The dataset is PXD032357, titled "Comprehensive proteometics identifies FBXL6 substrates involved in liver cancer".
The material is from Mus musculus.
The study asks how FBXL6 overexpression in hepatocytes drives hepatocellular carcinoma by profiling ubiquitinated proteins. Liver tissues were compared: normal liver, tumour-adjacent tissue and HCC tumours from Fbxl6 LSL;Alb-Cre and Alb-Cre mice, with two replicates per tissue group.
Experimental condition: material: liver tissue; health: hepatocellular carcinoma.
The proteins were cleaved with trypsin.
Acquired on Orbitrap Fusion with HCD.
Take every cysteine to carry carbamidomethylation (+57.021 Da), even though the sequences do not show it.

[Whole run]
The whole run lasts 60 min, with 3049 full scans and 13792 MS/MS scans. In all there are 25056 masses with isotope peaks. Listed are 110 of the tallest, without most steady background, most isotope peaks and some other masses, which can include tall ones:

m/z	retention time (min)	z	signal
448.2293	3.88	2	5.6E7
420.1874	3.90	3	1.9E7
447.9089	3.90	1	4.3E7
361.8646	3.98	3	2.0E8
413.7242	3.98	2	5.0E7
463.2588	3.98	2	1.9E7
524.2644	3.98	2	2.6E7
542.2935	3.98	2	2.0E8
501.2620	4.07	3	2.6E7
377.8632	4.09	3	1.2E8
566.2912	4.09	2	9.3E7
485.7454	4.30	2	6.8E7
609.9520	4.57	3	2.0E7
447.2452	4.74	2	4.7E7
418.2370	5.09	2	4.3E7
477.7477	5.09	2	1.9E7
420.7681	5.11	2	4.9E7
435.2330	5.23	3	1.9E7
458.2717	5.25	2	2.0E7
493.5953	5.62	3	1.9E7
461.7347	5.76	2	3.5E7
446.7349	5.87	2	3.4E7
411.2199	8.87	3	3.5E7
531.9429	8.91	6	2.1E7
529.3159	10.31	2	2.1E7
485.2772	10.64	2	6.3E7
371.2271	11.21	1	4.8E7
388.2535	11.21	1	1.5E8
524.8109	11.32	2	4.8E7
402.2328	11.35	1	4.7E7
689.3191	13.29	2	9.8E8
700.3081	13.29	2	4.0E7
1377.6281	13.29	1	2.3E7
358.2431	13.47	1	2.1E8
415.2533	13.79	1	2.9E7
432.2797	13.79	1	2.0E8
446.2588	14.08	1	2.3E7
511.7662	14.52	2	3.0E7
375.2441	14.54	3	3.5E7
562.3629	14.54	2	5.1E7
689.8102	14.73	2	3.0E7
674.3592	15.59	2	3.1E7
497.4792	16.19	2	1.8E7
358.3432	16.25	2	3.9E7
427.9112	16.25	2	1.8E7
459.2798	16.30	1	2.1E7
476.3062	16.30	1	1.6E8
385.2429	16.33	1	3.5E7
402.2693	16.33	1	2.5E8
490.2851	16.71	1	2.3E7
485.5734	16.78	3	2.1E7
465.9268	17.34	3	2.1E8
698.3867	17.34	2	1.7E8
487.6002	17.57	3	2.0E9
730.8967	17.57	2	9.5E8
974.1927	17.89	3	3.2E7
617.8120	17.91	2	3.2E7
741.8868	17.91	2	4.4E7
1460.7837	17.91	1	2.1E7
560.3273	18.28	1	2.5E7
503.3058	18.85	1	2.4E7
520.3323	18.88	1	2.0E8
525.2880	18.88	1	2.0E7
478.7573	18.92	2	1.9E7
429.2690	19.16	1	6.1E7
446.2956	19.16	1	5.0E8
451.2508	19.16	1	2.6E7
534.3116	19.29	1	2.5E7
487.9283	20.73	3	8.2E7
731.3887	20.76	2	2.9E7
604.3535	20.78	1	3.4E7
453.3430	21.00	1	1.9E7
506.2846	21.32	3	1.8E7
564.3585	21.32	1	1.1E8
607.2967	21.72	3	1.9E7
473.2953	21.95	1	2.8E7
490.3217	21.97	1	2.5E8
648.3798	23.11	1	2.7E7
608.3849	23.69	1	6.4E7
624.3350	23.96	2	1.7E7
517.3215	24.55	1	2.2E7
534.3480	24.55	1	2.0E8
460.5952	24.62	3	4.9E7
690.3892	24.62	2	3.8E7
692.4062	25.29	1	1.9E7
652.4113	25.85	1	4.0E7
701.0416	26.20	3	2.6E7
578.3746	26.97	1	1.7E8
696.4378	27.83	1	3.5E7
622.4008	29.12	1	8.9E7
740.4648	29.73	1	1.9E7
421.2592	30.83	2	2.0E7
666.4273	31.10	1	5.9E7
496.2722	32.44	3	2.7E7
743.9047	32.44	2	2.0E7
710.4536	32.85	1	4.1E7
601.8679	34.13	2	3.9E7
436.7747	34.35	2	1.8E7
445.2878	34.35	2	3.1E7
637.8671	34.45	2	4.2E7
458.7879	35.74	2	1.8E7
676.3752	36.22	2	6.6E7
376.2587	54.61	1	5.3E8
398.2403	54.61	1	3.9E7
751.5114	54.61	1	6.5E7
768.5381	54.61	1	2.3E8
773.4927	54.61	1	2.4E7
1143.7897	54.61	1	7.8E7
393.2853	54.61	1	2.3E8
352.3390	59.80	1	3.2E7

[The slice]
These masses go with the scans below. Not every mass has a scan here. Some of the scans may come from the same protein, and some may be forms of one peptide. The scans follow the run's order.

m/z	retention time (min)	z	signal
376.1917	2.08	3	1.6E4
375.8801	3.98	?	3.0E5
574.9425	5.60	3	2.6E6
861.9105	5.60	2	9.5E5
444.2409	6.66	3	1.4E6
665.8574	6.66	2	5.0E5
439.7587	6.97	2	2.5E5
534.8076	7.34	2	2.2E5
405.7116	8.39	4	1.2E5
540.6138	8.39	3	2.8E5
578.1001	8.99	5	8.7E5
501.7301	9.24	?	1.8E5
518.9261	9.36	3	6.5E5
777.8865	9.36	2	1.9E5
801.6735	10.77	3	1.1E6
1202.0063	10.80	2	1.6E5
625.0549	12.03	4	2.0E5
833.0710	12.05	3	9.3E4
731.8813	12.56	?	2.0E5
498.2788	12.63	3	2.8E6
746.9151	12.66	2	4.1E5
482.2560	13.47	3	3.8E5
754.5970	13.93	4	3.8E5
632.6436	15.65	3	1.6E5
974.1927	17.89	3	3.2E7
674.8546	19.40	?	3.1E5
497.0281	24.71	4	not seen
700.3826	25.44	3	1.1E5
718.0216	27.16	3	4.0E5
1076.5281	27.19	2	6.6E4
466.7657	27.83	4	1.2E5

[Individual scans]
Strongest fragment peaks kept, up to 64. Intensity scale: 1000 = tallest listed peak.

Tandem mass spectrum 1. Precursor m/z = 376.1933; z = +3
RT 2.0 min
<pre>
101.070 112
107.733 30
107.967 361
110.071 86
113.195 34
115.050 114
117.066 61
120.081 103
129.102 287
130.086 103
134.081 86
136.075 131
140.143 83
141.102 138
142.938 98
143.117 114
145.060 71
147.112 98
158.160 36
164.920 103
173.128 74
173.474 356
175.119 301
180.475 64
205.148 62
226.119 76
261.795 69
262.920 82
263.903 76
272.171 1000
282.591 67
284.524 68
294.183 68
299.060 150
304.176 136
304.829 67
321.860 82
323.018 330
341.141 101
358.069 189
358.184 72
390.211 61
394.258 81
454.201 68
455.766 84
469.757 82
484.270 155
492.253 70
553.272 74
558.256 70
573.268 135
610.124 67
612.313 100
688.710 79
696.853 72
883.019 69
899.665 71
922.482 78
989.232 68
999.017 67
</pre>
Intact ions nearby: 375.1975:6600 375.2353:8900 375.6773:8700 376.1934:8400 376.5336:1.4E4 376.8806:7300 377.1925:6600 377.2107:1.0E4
Rank 1: unknown

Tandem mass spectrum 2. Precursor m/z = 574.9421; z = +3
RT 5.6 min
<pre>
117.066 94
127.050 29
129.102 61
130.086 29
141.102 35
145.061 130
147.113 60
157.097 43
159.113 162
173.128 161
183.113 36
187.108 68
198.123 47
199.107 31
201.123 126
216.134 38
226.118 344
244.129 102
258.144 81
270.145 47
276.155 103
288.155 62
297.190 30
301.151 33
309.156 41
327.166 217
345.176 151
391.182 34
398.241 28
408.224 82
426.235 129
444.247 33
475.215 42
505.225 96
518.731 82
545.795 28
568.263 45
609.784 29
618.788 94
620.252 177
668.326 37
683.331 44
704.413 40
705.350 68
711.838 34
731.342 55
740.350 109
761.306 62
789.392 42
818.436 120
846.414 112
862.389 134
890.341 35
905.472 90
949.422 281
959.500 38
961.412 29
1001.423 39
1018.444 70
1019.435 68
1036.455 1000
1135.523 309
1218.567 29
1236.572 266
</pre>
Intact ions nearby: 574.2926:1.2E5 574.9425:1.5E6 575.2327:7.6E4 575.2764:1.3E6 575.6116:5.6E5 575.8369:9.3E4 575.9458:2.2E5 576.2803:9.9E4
Rank 1: GSVGSVTVSSK(+114.04)DNDEK, confident, 99%
Source protein: Protein EFR3 homolog A (Efr3a, Q8BG67)
What each peak is: {"147.113": "y1", "276.155": "y2", "391.182": "y3", "505.225": "y4", "620.252": "y5", "862.389": "y6", "949.422": "y7", "475.215": "y7²⁺", "1036.455": "y8", "518.731": "y8²⁺", "1135.523": "y9", "568.263": "y9²⁺", "1236.572": "y10", "618.788": "y10²⁺", "668.326": "y11²⁺", "711.838": "y12²⁺", "740.350": "y13²⁺", "145.061": "b2", "244.129": "b3", "301.151": "b4", "129.102": "y1-H2O", "130.086": "y1-NH3", "258.144": "y2-H2O", "1018.444": "y8-H2O", "1019.435": "y8-NH3", "1218.567": "y10-H2O", "609.784": "y10-H2O²⁺", "731.342": "y13-H2O²⁺", "127.050": "b2-H2O", "226.118": "b3-H2O", "117.066": "a2", "216.134": "a3", "157.097": "int VG", "159.113": "int SV-CO", "173.128": "int VT-CO", "183.113": "int VT-H2O", "187.108": "int SV", "201.123": "int VT", "270.145": "int SVT-H2O", "288.155": "int SVT", "345.176": "int GSVT"}

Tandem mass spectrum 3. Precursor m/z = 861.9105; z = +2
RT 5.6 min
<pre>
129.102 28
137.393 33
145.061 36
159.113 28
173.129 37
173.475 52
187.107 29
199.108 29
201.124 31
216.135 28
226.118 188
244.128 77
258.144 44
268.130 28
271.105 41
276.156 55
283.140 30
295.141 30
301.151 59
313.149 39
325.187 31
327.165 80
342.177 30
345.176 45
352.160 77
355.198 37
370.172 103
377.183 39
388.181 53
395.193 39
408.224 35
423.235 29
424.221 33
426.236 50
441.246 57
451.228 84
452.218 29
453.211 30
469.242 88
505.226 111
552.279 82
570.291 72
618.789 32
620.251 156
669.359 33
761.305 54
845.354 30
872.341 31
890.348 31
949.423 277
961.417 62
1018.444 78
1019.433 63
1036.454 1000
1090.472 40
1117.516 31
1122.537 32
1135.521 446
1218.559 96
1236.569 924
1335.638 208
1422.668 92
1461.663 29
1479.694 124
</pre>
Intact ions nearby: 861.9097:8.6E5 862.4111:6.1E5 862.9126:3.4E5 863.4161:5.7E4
The same neutral mass as scan 2, at another charge and at about the same time. Shared peaks include that scan's y2, y4, y5, y7, y8, y9, y10 and y10²⁺.
Rank 1: GSVGSVTVSSK(+114.04)DNDEK, confident, 99%
Source protein: Protein EFR3 homolog A (Efr3a, Q8BG67)
What each peak is: {"276.156": "y2", "505.226": "y4", "620.251": "y5", "949.423": "y7", "1036.454": "y8", "1135.521": "y9", "1236.569": "y10", "618.789": "y10²⁺", "1335.638": "y11", "1422.668": "y12", "1479.694": "y13", "145.061": "b2", "244.128": "b3", "301.151": "b4", "388.181": "b5", "129.102": "y1-H2O", "258.144": "y2-H2O", "1018.444": "y8-H2O", "1019.433": "y8-NH3", "1117.516": "y9-H2O", "1218.559": "y10-H2O", "226.118": "b3-H2O", "283.140": "b4-H2O", "370.172": "b5-H2O", "469.242": "b6-H2O", "570.291": "b7-H2O", "669.359": "b8-H2O", "216.135": "a3", "159.113": "int SV-CO", "173.129": "int VT-CO", "187.107": "int SV", "201.124": "int VT", "345.176": "int GSVT"}

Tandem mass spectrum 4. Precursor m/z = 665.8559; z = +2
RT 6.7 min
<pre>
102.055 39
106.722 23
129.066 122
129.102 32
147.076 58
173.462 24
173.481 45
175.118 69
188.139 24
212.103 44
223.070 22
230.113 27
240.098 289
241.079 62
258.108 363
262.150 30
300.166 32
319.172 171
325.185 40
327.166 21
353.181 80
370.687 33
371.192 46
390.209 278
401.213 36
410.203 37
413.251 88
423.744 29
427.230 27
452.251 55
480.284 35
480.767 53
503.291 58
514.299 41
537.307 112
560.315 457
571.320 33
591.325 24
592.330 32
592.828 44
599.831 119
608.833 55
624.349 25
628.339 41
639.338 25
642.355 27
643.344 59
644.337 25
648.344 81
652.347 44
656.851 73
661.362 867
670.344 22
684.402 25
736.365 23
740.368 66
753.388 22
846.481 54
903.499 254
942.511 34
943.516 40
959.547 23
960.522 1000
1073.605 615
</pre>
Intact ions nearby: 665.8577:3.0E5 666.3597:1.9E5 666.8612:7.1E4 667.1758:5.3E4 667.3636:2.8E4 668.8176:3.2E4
Rank 1: EQLGK(+114.04)TGIAGSR, confident, 99%
Source protein: Beta-1-syntrophin (Sntb1, Q99L88)
What each peak is: {"175.118": "y1", "262.150": "y2", "319.172": "y3", "390.209": "y4", "503.291": "y5", "560.315": "y6", "661.362": "y7", "903.499": "y8", "452.251": "y8²⁺", "960.522": "y9", "480.767": "y9²⁺", "1073.605": "y10", "537.307": "y10²⁺", "258.108": "b2", "371.192": "b3", "670.344": "b5", "643.344": "y7-H2O", "644.337": "y7-NH3", "942.511": "y9-H2O", "592.330": "y11-H2O²⁺", "592.828": "y11-NH3²⁺", "240.098": "b2-H2O", "241.079": "b2-NH3", "353.181": "b3-H2O", "410.203": "b4-H2O", "753.388": "b6-H2O", "102.055": "a1", "230.113": "a2", "642.355": "a5", "656.851": "prec-H2O²⁺", "129.066": "int AG", "300.166": "int GK(+114.04)", "401.213": "int GK(+114.04)T", "413.251": "int LGK(+114.04)", "514.299": "int LGK(+114.04)T", "943.516": "y9-H2O isotope"}

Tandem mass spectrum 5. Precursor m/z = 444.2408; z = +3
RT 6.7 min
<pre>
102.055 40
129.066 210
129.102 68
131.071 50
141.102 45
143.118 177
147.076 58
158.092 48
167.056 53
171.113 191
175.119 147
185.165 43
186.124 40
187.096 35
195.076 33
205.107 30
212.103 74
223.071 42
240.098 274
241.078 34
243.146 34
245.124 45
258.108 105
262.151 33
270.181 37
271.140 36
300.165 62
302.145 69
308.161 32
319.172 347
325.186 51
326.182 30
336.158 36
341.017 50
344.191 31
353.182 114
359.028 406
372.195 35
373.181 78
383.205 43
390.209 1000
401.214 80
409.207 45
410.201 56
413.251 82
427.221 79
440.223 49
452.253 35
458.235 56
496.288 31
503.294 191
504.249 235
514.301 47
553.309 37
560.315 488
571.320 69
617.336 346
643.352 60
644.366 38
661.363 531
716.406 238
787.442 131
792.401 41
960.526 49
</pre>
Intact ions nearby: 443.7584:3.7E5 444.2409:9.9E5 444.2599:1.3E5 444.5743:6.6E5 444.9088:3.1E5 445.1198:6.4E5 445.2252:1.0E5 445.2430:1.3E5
The same neutral mass as scan 4, at another charge and at about the same time. Shared peaks include scan 4's y2, y3, y4, y5, y6, y7, y8²⁺ and y9.
Rank 1: EQLGK(+114.04)TGIAGSR, confident, 99%
Source protein: Beta-1-syntrophin (Sntb1, Q99L88)
What each peak is: {"175.119": "y1", "262.151": "y2", "319.172": "y3", "390.209": "y4", "503.294": "y5", "560.315": "y6", "661.363": "y7", "452.253": "y8²⁺", "960.526": "y9", "258.108": "b2", "158.092": "y1-NH3", "245.124": "y2-NH3", "302.145": "y3-NH3", "372.195": "y4-H2O", "373.181": "y4-NH3", "187.096": "y4-NH3²⁺", "243.146": "y5-H2O²⁺", "643.352": "y7-H2O", "240.098": "b2-H2O", "353.182": "b3-H2O", "410.201": "b4-H2O", "102.055": "a1", "129.066": "int AG", "143.118": "int LG-CO", "171.113": "int LG", "300.165": "int GK(+114.04)", "326.182": "int K(+114.04)T-H2O", "344.191": "int K(+114.04)T", "383.205": "int GK(+114.04)T-H2O", "401.214": "int GK(+114.04)T", "413.251": "int LGK(+114.04)", "458.235": "int GK(+114.04)TG", "514.301": "int LGK(+114.04)T"}

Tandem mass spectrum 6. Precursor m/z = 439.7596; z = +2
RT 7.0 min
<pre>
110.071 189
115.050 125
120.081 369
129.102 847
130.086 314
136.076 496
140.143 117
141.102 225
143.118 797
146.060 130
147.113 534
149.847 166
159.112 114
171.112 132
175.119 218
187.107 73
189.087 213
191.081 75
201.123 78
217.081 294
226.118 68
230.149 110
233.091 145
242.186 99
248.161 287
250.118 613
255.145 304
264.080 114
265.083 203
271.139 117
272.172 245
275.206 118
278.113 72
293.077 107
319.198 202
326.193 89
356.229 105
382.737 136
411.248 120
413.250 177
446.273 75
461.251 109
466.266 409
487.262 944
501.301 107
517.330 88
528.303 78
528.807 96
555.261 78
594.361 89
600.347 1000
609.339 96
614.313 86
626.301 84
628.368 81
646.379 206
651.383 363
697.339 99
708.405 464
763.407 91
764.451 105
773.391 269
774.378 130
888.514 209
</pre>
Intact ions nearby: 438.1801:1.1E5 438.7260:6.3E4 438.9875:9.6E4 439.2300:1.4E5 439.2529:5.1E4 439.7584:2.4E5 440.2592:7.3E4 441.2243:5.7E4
Rank 1: GLK(+114.04)FATK, confident, 99%
Source protein: Tripeptidyl-peptidase 2 (Tpp2, Q64514)
What each peak is: {"147.113": "y1", "248.161": "y2", "319.198": "y3", "466.266": "y4", "708.405": "y5", "411.248": "y6²⁺", "171.112": "b2", "413.250": "b3", "129.102": "y1-H2O", "130.086": "y1-NH3", "230.149": "y2-H2O", "143.118": "a2", "461.251": "int K(+114.04)FA", "120.081": "F immonium"}

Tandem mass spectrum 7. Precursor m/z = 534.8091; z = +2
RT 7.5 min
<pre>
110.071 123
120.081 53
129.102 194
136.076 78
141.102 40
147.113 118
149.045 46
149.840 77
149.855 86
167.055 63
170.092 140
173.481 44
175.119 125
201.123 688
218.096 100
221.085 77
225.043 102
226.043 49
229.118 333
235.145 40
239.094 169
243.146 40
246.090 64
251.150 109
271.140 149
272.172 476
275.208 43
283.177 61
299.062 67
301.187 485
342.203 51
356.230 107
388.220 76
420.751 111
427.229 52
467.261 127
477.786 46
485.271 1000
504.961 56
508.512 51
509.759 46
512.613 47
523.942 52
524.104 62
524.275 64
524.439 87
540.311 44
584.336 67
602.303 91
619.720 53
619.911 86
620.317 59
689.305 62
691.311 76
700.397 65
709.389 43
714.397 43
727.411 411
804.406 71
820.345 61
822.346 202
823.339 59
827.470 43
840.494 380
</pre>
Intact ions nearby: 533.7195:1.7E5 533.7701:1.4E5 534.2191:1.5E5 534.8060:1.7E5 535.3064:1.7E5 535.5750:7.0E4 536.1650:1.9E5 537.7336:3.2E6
Rank 1: DILK(+114.04)PSPGK, probable, 90%
Source protein: Sodium- and chloride-dependent taurine transporter (Slc6a6, O35316)
What each peak is: {"147.113": "y1", "301.187": "y3", "388.220": "y4", "485.271": "y5", "727.411": "y6", "840.494": "y7", "420.751": "y7²⁺", "229.118": "b2", "342.203": "b3", "584.336": "b4", "129.102": "y1-H2O", "283.177": "y3-H2O", "467.261": "y5-H2O", "201.123": "a2", "356.230": "int LK(+114.04)", "427.229": "int K(+114.04)PS", "540.311": "int LK(+114.04)PS"}

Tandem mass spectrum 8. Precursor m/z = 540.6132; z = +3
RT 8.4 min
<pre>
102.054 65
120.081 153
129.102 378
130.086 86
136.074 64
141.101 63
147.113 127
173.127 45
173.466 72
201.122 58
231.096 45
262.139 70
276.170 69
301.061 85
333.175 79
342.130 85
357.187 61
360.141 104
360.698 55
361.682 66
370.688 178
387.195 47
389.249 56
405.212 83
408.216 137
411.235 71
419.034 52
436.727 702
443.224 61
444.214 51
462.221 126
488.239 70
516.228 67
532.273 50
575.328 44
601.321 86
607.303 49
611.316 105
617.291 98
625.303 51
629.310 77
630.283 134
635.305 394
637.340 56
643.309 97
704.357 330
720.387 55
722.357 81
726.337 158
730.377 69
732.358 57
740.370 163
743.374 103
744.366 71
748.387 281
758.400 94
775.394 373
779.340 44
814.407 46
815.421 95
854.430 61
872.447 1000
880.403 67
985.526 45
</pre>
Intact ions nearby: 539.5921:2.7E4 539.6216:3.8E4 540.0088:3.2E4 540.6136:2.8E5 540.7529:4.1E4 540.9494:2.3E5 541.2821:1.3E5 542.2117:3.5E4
Rank 1: FKETELPAK(+114.04)EADK, confident, 99%
Source protein: Plectin (Plec, Q9QXS1)
What each peak is: {"147.113": "y1", "262.139": "y2", "333.175": "y3", "462.221": "y4", "704.357": "y5", "775.394": "y6", "872.447": "y7", "436.727": "y7²⁺", "985.526": "y8", "276.170": "b2", "405.212": "b3", "635.305": "b5", "748.387": "b6", "129.102": "y1-H2O", "130.086": "y1-NH3", "444.214": "y4-H2O", "854.430": "y7-H2O", "617.291": "b5-H2O", "730.377": "b6-H2O", "720.387": "a6", "231.096": "int ET", "342.130": "int ETE-H2O", "360.141": "int ETE", "411.235": "int PAK(+114.04)", "443.224": "int AK(+114.04)E", "611.316": "int PAK(+114.04)EA", "726.337": "int PAK(+114.04)EAD", "102.054": "E immonium", "120.081": "F immonium"}

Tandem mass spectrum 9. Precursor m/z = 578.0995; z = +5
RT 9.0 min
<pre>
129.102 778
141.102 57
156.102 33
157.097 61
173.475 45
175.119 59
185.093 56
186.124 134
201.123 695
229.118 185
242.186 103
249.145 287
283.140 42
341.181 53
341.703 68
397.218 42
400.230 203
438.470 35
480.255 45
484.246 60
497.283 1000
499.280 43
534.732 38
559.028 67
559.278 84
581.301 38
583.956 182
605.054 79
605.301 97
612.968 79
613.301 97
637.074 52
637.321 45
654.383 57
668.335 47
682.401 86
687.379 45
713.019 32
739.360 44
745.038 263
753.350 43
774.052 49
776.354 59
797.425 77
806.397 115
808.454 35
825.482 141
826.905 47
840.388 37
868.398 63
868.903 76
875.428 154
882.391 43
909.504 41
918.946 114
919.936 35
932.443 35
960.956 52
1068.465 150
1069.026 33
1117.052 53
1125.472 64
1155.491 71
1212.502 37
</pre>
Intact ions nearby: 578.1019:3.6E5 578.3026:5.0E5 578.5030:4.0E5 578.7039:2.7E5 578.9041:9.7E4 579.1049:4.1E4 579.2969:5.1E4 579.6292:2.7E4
Rank 1: DILKPSPGK(+114.04)SPGTRPEDEADGKPPQR, confident, 98%
Source protein: Sodium- and chloride-dependent taurine transporter (Slc6a6, O35316)
What each peak is: {"175.119": "y1", "400.230": "y3", "497.283": "y4", "249.145": "y4²⁺", "682.401": "y6", "341.703": "y6²⁺", "797.425": "y7", "826.905": "y15²⁺", "875.428": "y16²⁺", "583.956": "y16³⁺", "918.946": "y17²⁺", "612.968": "y17³⁺", "1117.052": "y20²⁺", "745.038": "y20³⁺", "774.052": "y21³⁺", "806.397": "y22³⁺", "229.118": "b2", "654.383": "b6", "808.454": "b8", "480.255": "y4-NH3", "739.360": "y13-NH3²⁺", "201.123": "a2", "157.097": "int PS-CO", "185.093": "int PS", "186.124": "int GK", "242.186": "int LK", "397.218": "int PGK(+114.04)", "581.301": "int PSPGK(+114.04)", "668.335": "int PSPGK(+114.04)S", "613.301": "y17³⁺ isotope"}

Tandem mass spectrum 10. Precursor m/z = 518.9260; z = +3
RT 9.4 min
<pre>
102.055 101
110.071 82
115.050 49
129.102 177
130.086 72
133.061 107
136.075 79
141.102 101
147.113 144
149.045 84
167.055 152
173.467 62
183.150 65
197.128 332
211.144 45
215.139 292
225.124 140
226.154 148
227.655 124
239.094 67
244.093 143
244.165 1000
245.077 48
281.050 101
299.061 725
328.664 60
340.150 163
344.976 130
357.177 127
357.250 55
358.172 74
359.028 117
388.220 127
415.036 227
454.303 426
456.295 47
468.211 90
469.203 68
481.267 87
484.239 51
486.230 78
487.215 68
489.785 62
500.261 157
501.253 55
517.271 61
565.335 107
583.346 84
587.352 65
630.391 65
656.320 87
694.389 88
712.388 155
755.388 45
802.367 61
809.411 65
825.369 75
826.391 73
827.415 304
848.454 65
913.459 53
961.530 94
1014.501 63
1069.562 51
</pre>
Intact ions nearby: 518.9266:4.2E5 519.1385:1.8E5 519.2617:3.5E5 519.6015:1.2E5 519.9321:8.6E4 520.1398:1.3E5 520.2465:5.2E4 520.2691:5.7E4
Rank 1: ELDQK(+114.04)DEEPLPK, confident, 99%
Source protein: Monocarboxylate transporter 12 (Slc16a12, Q8BGC3)
What each peak is: {"147.113": "y1", "244.165": "y2", "357.250": "y3", "454.303": "y4", "227.655": "y4²⁺", "583.346": "y5", "712.388": "y6", "827.415": "y7", "1069.562": "y8", "129.102": "y1-H2O", "130.086": "y1-NH3", "226.154": "y2-H2O", "565.335": "y5-H2O", "809.411": "y7-H2O", "225.124": "b2-H2O", "340.150": "b3-H2O", "468.211": "b4-H2O", "825.369": "b6-H2O", "102.055": "a1", "215.139": "a2", "183.150": "int PL-CO", "211.144": "int PL", "244.093": "int DQ", "245.077": "int DE", "357.177": "int LDQ", "358.172": "int K(+114.04)D", "469.203": "int K(+114.04)DE-H2O", "486.230": "int DQK(+114.04)", "487.215": "int K(+114.04)DE"}

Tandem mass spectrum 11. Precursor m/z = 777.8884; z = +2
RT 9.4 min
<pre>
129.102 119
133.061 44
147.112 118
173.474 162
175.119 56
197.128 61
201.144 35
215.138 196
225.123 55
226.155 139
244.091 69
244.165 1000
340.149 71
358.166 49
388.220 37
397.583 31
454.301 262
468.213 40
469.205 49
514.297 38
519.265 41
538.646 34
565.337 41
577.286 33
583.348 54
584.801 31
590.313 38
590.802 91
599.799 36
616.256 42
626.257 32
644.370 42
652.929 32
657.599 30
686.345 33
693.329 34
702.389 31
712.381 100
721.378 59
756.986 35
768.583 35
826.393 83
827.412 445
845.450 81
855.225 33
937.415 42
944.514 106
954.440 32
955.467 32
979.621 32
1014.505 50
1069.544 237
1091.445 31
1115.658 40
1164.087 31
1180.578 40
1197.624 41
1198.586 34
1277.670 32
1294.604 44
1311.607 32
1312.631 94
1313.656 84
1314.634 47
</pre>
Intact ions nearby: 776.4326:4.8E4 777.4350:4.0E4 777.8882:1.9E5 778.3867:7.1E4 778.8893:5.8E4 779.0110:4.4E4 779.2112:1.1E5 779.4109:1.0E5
Same neutral mass as scan 10, at another charge and at about the same time. Shared peaks include scan 10's y1, y2, y4, y5, y6, y7 and y8.
Rank 1: ELDQK(+114.04)DEEPLPK, confident, 99%
Source protein: Monocarboxylate transporter 12 (Slc16a12, Q8BGC3)
What each peak is: {"147.112": "y1", "244.165": "y2", "454.301": "y4", "583.348": "y5", "712.381": "y6", "827.412": "y7", "1069.544": "y8", "1197.624": "y9", "1312.631": "y10", "358.166": "b3", "1311.607": "b10", "129.102": "y1-H2O", "226.155": "y2-H2O", "565.337": "y5-H2O", "1180.578": "y9-NH3", "590.313": "y9-H2O²⁺", "590.802": "y9-NH3²⁺", "225.123": "b2-H2O", "340.149": "b3-H2O", "468.213": "b4-H2O", "215.138": "a2", "244.091": "int DQ", "616.256": "int K(+114.04)DEE"}

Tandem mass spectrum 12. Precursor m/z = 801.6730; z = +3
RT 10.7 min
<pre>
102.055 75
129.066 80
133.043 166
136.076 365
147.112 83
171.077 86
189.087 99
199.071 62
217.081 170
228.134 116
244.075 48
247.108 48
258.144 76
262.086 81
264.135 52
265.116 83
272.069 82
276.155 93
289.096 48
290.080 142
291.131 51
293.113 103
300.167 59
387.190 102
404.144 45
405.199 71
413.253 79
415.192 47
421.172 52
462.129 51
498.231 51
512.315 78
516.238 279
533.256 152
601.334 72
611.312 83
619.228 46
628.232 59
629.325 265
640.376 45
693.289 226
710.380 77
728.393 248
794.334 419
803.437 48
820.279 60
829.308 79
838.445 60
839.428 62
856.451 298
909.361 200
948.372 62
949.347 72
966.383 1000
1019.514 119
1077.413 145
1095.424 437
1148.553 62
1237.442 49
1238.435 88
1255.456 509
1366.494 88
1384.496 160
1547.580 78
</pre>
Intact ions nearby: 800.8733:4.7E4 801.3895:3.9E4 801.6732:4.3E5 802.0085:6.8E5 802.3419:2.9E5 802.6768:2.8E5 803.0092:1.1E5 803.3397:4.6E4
Rank 1: TDGK(+114.04)IVQYECEGDTCQEEK, confident, 99%
Source protein: BRCA1-associated protein (Brap, Q99MP8)
What each peak is: {"147.112": "y1", "276.155": "y2", "405.199": "y3", "533.256": "y4", "693.289": "y5", "794.334": "y6", "909.361": "y7", "966.383": "y8", "1095.424": "y9", "1255.456": "y10", "628.232": "y10²⁺", "1384.496": "y11", "217.081": "b2", "516.238": "b4", "629.325": "b5", "728.393": "b6", "856.451": "b7", "1019.514": "b8", "1148.553": "b9", "258.144": "y2-H2O", "387.190": "y3-H2O", "948.372": "y8-H2O", "949.347": "y8-NH3", "1077.413": "y9-H2O", "1237.442": "y10-H2O", "1238.435": "y10-NH3", "619.228": "y10-H2O²⁺", "1366.494": "y11-H2O", "829.308": "y13-H2O²⁺", "199.071": "b2-H2O", "498.231": "b4-H2O", "611.312": "b5-H2O", "710.380": "b6-H2O", "838.445": "b7-H2O", "839.428": "b7-NH3", "189.087": "a2", "601.334": "a5", "228.134": "int VQ", "244.075": "int TC-H2O", "262.086": "int TC", "265.116": "int YE-CO", "272.069": "int EC-H2O", "289.096": "int CQ", "290.080": "int EC", "293.113": "int YE", "300.167": "int GK(+114.04)", "413.253": "int GK(+114.04)I", "415.192": "int DGK(+114.04)", "421.172": "int QYE", "462.129": "int CEGD", "512.315": "int GK(+114.04)IV", "102.055": "E immonium", "133.043": "C(cam) immonium", "136.076": "Y immonium"}

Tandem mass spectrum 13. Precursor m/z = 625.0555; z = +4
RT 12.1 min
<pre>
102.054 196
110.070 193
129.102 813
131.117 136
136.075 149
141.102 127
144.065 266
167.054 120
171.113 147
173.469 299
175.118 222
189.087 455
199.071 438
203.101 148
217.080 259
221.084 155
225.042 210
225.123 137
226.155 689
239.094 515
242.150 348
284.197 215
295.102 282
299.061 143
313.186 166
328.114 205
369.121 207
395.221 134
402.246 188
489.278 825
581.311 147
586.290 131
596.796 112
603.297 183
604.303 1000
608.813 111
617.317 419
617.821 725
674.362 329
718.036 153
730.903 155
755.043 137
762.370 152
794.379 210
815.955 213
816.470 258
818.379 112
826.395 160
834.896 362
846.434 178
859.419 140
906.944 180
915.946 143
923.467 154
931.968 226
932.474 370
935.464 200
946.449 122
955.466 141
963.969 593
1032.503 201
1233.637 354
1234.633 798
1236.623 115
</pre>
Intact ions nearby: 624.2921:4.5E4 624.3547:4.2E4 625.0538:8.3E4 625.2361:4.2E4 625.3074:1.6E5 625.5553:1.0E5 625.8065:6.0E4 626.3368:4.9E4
Rank 1: DTEPKPLEGTHLM(+15.99)GEK(+114.04)DSNIR, confident, 99%
Source protein: Ferroportin (Slc40a1, Q9JHI9)
What each peak is: {"175.118": "y1", "402.246": "y3", "489.278": "y4", "604.303": "y5", "846.434": "y6", "1032.503": "y8", "794.379": "y13²⁺", "963.969": "y16²⁺", "718.036": "y18³⁺", "217.080": "b2", "603.297": "b11²⁺", "586.290": "y5-H2O", "931.968": "y16-CH4SO²⁺", "955.466": "y16-NH3²⁺", "199.071": "b2-H2O", "328.114": "b3-H2O", "189.087": "a2", "102.054": "E immonium", "110.070": "H immonium", "932.474": "y16-CH4SO²⁺ isotope"}

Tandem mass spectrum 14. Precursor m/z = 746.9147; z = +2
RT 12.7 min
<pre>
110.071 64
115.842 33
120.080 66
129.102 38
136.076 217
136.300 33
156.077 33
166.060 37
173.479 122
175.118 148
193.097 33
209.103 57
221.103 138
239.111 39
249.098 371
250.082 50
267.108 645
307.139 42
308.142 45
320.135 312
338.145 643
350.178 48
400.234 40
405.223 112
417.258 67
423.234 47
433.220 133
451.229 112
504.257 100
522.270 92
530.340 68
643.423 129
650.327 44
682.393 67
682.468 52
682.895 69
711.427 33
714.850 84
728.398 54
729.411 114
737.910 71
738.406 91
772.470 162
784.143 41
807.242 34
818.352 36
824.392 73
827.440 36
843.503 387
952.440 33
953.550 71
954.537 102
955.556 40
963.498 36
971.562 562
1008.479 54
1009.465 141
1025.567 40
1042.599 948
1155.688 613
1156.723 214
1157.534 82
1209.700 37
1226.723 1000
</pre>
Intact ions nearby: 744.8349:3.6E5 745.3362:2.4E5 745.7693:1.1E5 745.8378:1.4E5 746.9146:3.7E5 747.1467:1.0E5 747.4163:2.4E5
Rank 1: EHALAQAELLK(+114.04)R, confident, 99%
Source protein: Secretory carrier-associated membrane protein 1 (Scamp1, Q8K021)
What each peak is: {"175.118": "y1", "417.258": "y2", "530.340": "y3", "643.423": "y4", "772.470": "y5", "843.503": "y6", "971.562": "y7", "1042.599": "y8", "1155.688": "y9", "1226.723": "y10", "682.393": "y11²⁺", "267.108": "b2", "338.145": "b3", "451.229": "b4", "522.270": "b5", "650.327": "b6", "963.498": "b9", "400.234": "y2-NH3", "953.550": "y7-H2O", "954.537": "y7-NH3", "1025.567": "y8-NH3", "1209.700": "y10-NH3", "249.098": "b2-H2O", "320.135": "b3-H2O", "433.220": "b4-H2O", "504.257": "b5-H2O", "239.111": "a2", "423.234": "a4", "737.910": "prec-H2O²⁺", "738.406": "prec-NH3²⁺", "209.103": "int HA", "110.071": "H immonium", "682.895": "y11²⁺ isotope"}

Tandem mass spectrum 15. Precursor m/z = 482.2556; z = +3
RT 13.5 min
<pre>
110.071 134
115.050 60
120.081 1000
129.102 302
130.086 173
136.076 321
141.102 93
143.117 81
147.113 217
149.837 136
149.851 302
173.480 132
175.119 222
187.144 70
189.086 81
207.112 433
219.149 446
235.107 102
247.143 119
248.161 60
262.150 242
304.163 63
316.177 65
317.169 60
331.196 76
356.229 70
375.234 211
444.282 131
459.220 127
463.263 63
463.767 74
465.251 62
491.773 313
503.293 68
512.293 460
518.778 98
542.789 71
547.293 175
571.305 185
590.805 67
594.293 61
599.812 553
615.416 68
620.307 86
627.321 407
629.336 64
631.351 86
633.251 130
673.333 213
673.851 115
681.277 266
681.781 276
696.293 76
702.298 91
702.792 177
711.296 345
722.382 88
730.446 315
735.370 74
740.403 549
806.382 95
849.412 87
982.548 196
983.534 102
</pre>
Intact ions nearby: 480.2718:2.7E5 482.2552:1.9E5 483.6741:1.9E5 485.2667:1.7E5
Rank 1: VFSEK(+114.04)LDHLSR, confident, 99%
Source protein: E3 ubiquitin-protein ligase RNF123 (Rnf123, Q5XPI3)
What each peak is: {"175.119": "y1", "262.150": "y2", "375.234": "y3", "512.293": "y4", "627.321": "y5", "740.403": "y6", "982.548": "y7", "491.773": "y7²⁺", "599.812": "y9²⁺", "247.143": "b2", "547.293": "y8-H2O²⁺", "590.805": "y9-H2O²⁺", "219.149": "a2", "207.112": "int FS-CO", "235.107": "int FS", "356.229": "int K(+114.04)L", "459.220": "int SEK(+114.04)", "110.071": "H immonium", "120.081": "F immonium"}

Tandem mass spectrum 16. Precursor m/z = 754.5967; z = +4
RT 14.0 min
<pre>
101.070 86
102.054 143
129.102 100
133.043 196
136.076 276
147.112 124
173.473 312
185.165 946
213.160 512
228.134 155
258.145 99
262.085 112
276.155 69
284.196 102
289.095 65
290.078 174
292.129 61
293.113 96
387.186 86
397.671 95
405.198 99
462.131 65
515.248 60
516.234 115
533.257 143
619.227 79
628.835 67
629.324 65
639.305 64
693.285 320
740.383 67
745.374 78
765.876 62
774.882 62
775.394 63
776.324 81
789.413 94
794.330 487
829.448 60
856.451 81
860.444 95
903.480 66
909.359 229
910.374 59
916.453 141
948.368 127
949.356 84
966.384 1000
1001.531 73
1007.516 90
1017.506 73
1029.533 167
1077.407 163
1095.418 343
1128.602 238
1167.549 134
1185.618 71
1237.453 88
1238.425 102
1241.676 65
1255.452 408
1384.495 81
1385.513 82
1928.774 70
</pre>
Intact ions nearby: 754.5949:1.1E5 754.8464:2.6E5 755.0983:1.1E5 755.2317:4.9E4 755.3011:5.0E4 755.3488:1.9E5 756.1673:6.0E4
Relative to scan 12, this peptide measures about 612.36 Da heavier. Shared peaks include scan 12's y4, y5, y6, y7, y8, y9, y10 and y11. Moved by the same mass: scan 12's b2 to 829.448 (b7 here), b4 to 1128.602 (b9 here), b5 to 1241.676 (b10 here).
Rank 1: LVASK(+114.04)TDGK(+114.04)IVQYECEGDTCQEEK, probable, 85%; alternatively anything else, unlikely, 15%
Source protein: BRCA1-associated protein (Brap, Q99MP8)
What each peak is: {"147.112": "y1", "276.155": "y2", "405.198": "y3", "533.257": "y4", "693.285": "y5", "794.330": "y6", "397.671": "y6²⁺", "909.359": "y7", "966.384": "y8", "1095.418": "y9", "1255.452": "y10", "1384.495": "y11", "213.160": "b2", "284.196": "b3", "829.448": "b7", "1128.602": "b9", "1241.676": "b10", "129.102": "y1-H2O", "258.145": "y2-H2O", "387.186": "y3-H2O", "515.248": "y4-H2O", "516.234": "y4-NH3", "776.324": "y6-H2O", "948.368": "y8-H2O", "949.356": "y8-NH3", "1077.407": "y9-H2O", "1237.453": "y10-H2O", "1238.425": "y10-NH3", "619.227": "y10-H2O²⁺", "185.165": "a2", "228.134": "int VQ", "262.085": "int TC", "289.095": "int CQ", "290.078": "int EC", "292.129": "int QY", "293.113": "int YE", "462.131": "int CEGD", "101.070": "Q immonium", "102.054": "E immonium", "133.043": "C(cam) immonium", "136.076": "Y immonium"}

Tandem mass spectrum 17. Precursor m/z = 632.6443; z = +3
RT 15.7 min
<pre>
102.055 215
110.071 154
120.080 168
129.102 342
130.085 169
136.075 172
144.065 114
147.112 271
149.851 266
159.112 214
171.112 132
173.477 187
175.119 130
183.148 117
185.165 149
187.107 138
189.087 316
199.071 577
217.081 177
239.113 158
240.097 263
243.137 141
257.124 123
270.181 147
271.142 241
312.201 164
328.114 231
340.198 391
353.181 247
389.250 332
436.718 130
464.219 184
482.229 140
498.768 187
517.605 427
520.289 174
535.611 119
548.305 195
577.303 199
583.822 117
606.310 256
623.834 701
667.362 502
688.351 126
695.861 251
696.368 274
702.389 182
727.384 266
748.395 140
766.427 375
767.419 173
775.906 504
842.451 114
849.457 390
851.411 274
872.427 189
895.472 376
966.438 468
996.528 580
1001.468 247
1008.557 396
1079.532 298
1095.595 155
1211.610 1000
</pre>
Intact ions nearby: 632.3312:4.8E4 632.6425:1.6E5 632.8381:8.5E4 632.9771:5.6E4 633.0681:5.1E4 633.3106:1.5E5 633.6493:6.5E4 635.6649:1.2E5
Rank 1: DTEPK(+114.04)PLEGTHLMGEK, confident, 99%
Source protein: Ferroportin (Slc40a1, Q9JHI9)
What each peak is: {"147.112": "y1", "464.219": "y4", "577.303": "y5", "872.427": "y8", "436.718": "y8²⁺", "1001.468": "y9", "1211.610": "y11", "606.310": "y11²⁺", "727.384": "y12²⁺", "775.906": "y13²⁺", "517.605": "y13³⁺", "217.081": "b2", "129.102": "y1-H2O", "130.085": "y1-NH3", "199.071": "b2-H2O", "328.114": "b3-H2O", "189.087": "a2", "102.055": "E immonium", "110.071": "H immonium"}

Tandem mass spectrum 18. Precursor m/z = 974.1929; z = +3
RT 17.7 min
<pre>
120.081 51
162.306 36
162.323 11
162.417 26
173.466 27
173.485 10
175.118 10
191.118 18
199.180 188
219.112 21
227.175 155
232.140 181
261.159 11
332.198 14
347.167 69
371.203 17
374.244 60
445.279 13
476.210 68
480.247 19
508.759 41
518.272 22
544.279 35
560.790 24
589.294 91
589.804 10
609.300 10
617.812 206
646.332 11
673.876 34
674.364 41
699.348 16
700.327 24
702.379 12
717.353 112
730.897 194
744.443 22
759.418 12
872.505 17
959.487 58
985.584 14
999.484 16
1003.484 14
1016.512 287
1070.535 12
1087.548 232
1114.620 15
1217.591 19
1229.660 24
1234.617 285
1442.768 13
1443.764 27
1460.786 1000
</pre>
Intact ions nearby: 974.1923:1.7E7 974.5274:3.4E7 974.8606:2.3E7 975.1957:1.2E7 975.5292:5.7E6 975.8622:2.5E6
Rank 1: none found

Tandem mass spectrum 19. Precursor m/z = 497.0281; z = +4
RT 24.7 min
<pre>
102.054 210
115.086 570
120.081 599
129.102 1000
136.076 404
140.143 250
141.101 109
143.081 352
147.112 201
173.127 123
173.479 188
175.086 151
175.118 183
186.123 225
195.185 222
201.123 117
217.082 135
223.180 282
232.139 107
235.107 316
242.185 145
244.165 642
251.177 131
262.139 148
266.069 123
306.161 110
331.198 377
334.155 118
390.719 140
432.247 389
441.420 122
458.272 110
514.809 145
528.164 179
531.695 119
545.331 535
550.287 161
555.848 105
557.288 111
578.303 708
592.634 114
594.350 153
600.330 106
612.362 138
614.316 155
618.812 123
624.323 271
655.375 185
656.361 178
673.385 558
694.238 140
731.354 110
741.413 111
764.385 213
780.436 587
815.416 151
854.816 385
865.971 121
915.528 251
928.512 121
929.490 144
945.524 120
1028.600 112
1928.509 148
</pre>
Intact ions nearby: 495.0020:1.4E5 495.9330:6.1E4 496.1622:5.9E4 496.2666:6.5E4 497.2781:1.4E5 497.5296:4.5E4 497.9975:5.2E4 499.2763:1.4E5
Rank 1: AALKVEESELK(+114.04)QLTSPK, confident, 99%
Source protein: Ferroportin (Slc40a1, Q9JHI9)
What each peak is: {"147.112": "y1", "244.165": "y2", "331.198": "y3", "432.247": "y4", "545.331": "y5", "673.385": "y6", "915.528": "y7", "458.272": "y7²⁺", "1028.600": "y8", "514.809": "y8²⁺", "143.081": "b2", "612.362": "b6", "741.413": "b7", "129.102": "y1-H2O", "655.375": "y6-H2O", "656.361": "y6-NH3", "594.350": "b6-H2O", "115.086": "a2", "102.054": "E immonium"}

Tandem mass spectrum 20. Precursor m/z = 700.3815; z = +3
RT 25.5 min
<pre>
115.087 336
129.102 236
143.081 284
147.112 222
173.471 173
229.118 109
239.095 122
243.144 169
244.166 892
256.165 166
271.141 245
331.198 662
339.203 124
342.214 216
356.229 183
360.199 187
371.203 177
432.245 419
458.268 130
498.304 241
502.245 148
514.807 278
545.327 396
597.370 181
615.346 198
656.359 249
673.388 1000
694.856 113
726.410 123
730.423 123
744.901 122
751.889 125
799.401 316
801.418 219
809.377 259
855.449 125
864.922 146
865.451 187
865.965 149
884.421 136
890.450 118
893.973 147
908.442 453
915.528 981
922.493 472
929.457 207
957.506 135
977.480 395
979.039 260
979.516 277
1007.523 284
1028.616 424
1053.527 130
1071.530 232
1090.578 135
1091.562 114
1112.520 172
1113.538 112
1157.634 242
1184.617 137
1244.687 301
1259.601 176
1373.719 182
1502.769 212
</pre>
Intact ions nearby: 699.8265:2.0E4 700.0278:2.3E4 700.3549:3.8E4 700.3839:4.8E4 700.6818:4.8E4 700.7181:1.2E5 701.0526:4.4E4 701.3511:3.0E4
Against scan 19, the neutral mass is about 114.04 Da heavier. Shared peaks include scan 19's y3, y4, y5, y6, y7, y7²⁺, y8 and y8²⁺. Shifted by that mass: scan 19's b6 to 726.410, b7 to 855.449.
Rank 1: AALK(+114.04)VEESELK(+114.04)QLTSPK, probable, 90%
Source protein: Ferroportin (Slc40a1, Q9JHI9)
What each peak is: {"147.112": "y1", "244.166": "y2", "331.198": "y3", "432.245": "y4", "545.327": "y5", "673.388": "y6", "915.528": "y7", "458.268": "y7²⁺", "1028.616": "y8", "514.807": "y8²⁺", "1244.687": "y10", "1373.719": "y11", "1502.769": "y12", "751.889": "y12²⁺", "801.418": "y13²⁺", "922.493": "y14²⁺", "979.039": "y15²⁺", "143.081": "b2", "256.165": "b3", "498.304": "b4", "597.370": "b5", "726.410": "b6", "855.449": "b7", "1071.530": "b9", "1184.617": "b10", "129.102": "y1-H2O", "656.359": "y6-NH3", "1053.527": "b9-H2O", "115.087": "a2", "229.118": "int VE", "342.214": "int K(+114.04)V", "356.229": "int LK(+114.04)", "371.203": "int K(+114.04)Q"}

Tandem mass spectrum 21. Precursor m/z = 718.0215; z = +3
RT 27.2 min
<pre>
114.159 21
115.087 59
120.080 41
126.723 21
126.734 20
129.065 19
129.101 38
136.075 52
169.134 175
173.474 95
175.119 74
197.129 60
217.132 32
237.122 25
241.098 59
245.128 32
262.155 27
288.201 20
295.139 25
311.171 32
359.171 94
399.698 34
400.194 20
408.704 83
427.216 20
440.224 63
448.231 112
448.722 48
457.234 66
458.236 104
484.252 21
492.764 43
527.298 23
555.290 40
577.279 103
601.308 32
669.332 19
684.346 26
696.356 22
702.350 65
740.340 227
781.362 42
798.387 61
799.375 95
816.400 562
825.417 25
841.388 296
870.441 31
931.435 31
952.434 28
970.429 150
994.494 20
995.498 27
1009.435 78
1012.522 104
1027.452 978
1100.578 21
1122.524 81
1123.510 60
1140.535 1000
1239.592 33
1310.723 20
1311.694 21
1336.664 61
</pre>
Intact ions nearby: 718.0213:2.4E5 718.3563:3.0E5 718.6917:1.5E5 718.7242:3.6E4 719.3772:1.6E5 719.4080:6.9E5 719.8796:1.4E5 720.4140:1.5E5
Rank 1: AGSK(+114.04)PFNPVLGETYECIR, confident, 99%
Source protein: Oxysterol-binding protein-related protein 3 (Osbpl3, Q9DBS9) (or a close relative)
What each peak is: {"175.119": "y1", "288.201": "y2", "448.231": "y3", "577.279": "y4", "740.340": "y5", "841.388": "y6", "970.429": "y7", "1027.452": "y8", "1140.535": "y9", "1239.592": "y10", "1336.664": "y11", "129.065": "b2", "458.236": "b4", "555.290": "b5", "702.350": "b6", "816.400": "b7", "408.704": "b7²⁺", "457.234": "b8²⁺", "1012.522": "b9", "1009.435": "y8-H2O", "1122.524": "y9-H2O", "1123.510": "y9-NH3", "440.224": "b4-H2O", "684.346": "b6-H2O", "798.387": "b7-H2O", "399.698": "b7-H2O²⁺", "400.194": "b7-NH3²⁺", "448.722": "b8-NH3²⁺", "995.498": "b9-NH3", "527.298": "a5", "169.134": "int PV-CO", "197.129": "int PV", "217.132": "int PF-CO", "245.128": "int PF", "311.171": "int NPV", "359.171": "int PFN", "484.252": "int GSK(+114.04)P", "601.308": "int K(+114.04)PFN", "120.080": "F immonium", "136.075": "Y immonium"}

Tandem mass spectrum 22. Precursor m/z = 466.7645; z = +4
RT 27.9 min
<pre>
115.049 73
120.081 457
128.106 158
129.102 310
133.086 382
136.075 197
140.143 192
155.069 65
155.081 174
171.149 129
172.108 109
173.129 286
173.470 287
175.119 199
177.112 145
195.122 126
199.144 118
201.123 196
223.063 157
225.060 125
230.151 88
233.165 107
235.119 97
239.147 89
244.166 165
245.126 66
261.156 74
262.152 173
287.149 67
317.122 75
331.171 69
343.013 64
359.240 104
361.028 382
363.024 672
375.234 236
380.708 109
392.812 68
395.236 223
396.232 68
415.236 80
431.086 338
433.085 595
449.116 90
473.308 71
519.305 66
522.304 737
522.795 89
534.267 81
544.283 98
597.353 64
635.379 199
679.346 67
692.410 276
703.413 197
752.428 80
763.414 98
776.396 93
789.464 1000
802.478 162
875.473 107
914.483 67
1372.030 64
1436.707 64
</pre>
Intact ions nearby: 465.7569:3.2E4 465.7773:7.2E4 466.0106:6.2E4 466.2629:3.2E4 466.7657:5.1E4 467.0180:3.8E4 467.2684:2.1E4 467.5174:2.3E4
Rank 1: VTPHGLEK(+114.04)VPGIFISR, confident, 99%
Source protein: Partitioning defective 6 homolog beta (Pard6b, Q9JK83) (or a close relative)
What each peak is: {"175.119": "y1", "262.152": "y2", "375.234": "y3", "522.304": "y4", "635.379": "y5", "692.410": "y6", "789.464": "y7", "395.236": "y7²⁺", "201.123": "b2", "245.126": "y2-NH3", "173.129": "a2", "415.236": "int PGIF", "534.267": "int PHGLE", "120.081": "F immonium"}

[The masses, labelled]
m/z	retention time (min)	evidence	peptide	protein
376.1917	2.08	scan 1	not assigned	-
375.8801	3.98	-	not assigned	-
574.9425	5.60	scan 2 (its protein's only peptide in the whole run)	GSVGSVTVSSK(+114.04)DNDEK	Efr3a (rests on one peptide)
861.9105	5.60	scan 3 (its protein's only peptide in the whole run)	GSVGSVTVSSK(+114.04)DNDEK	Efr3a (rests on one peptide)
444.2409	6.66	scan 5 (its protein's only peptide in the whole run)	EQLGK(+114.04)TGIAGSR	Sntb1 (rests on one peptide)
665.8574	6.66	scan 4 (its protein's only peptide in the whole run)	EQLGK(+114.04)TGIAGSR	Sntb1 (rests on one peptide)
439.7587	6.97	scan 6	GLK(+114.04)FATK	Tpp2
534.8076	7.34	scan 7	DILK(+114.04)PSPGK	Slc6a6
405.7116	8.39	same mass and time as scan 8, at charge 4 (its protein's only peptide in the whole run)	FKETELPAK(+114.04)EADK	Plec (rests on one peptide)
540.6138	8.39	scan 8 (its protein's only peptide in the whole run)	FKETELPAK(+114.04)EADK	Plec (rests on one peptide)
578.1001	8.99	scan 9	DILKPSPGK(+114.04)SPGTRPEDEADGKPPQR	Slc6a6
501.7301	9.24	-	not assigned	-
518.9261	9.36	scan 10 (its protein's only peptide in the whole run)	ELDQK(+114.04)DEEPLPK	Slc16a12 (rests on one peptide)
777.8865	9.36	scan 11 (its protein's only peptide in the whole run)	ELDQK(+114.04)DEEPLPK	Slc16a12 (rests on one peptide)
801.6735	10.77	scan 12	TDGK(+114.04)IVQYECEGDTCQEEK	Brap
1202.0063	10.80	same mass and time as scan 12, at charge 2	TDGK(+114.04)IVQYECEGDTCQEEK	Brap
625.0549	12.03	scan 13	DTEPKPLEGTHLM(+15.99)GEK(+114.04)DSNIR	Slc40a1
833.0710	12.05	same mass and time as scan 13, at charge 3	DTEPKPLEGTHLM(+15.99)GEK(+114.04)DSNIR	Slc40a1
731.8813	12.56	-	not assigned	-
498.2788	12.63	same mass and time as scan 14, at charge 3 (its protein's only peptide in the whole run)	EHALAQAELLK(+114.04)R	Scamp1 (rests on one peptide)
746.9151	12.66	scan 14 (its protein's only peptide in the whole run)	EHALAQAELLK(+114.04)R	Scamp1 (rests on one peptide)
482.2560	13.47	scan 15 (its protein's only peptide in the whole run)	VFSEK(+114.04)LDHLSR	Rnf123 (rests on one peptide)
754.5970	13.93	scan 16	LVASK(+114.04)TDGK(+114.04)IVQYECEGDTCQEEK	Brap
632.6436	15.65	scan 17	DTEPK(+114.04)PLEGTHLMGEK	Slc40a1
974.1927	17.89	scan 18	not assigned	-
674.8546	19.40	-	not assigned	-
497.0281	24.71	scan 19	AALKVEESELK(+114.04)QLTSPK	Slc40a1
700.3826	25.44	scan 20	AALK(+114.04)VEESELK(+114.04)QLTSPK	Slc40a1
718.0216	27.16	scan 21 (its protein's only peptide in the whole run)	AGSK(+114.04)PFNPVLGETYECIR	Osbpl3 (or a close relative) (rests on one peptide)
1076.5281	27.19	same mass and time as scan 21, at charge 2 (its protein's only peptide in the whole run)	AGSK(+114.04)PFNPVLGETYECIR	Osbpl3 (or a close relative) (rests on one peptide)
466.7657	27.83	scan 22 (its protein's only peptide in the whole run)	VTPHGLEK(+114.04)VPGIFISR	Pard6b (or a close relative) (rests on one peptide)

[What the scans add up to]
- Scans 7 and 9: 2 peptides of Sodium- and chloride-dependent taurine transporter (Slc6a6, O35316). These scans cover residues 16-41 of its 621 residues.
- Scans 12 and 16: 2 peptides of BRCA1-associated protein (Brap, Q99MP8). These scans cover residues 376-399 of its 591 residues.
- Scans 13, 17, 19 and 20: 3 peptides of Ferroportin (Slc40a1, Q9JHI9). These scans cover residues 237-274 of its 570 residues.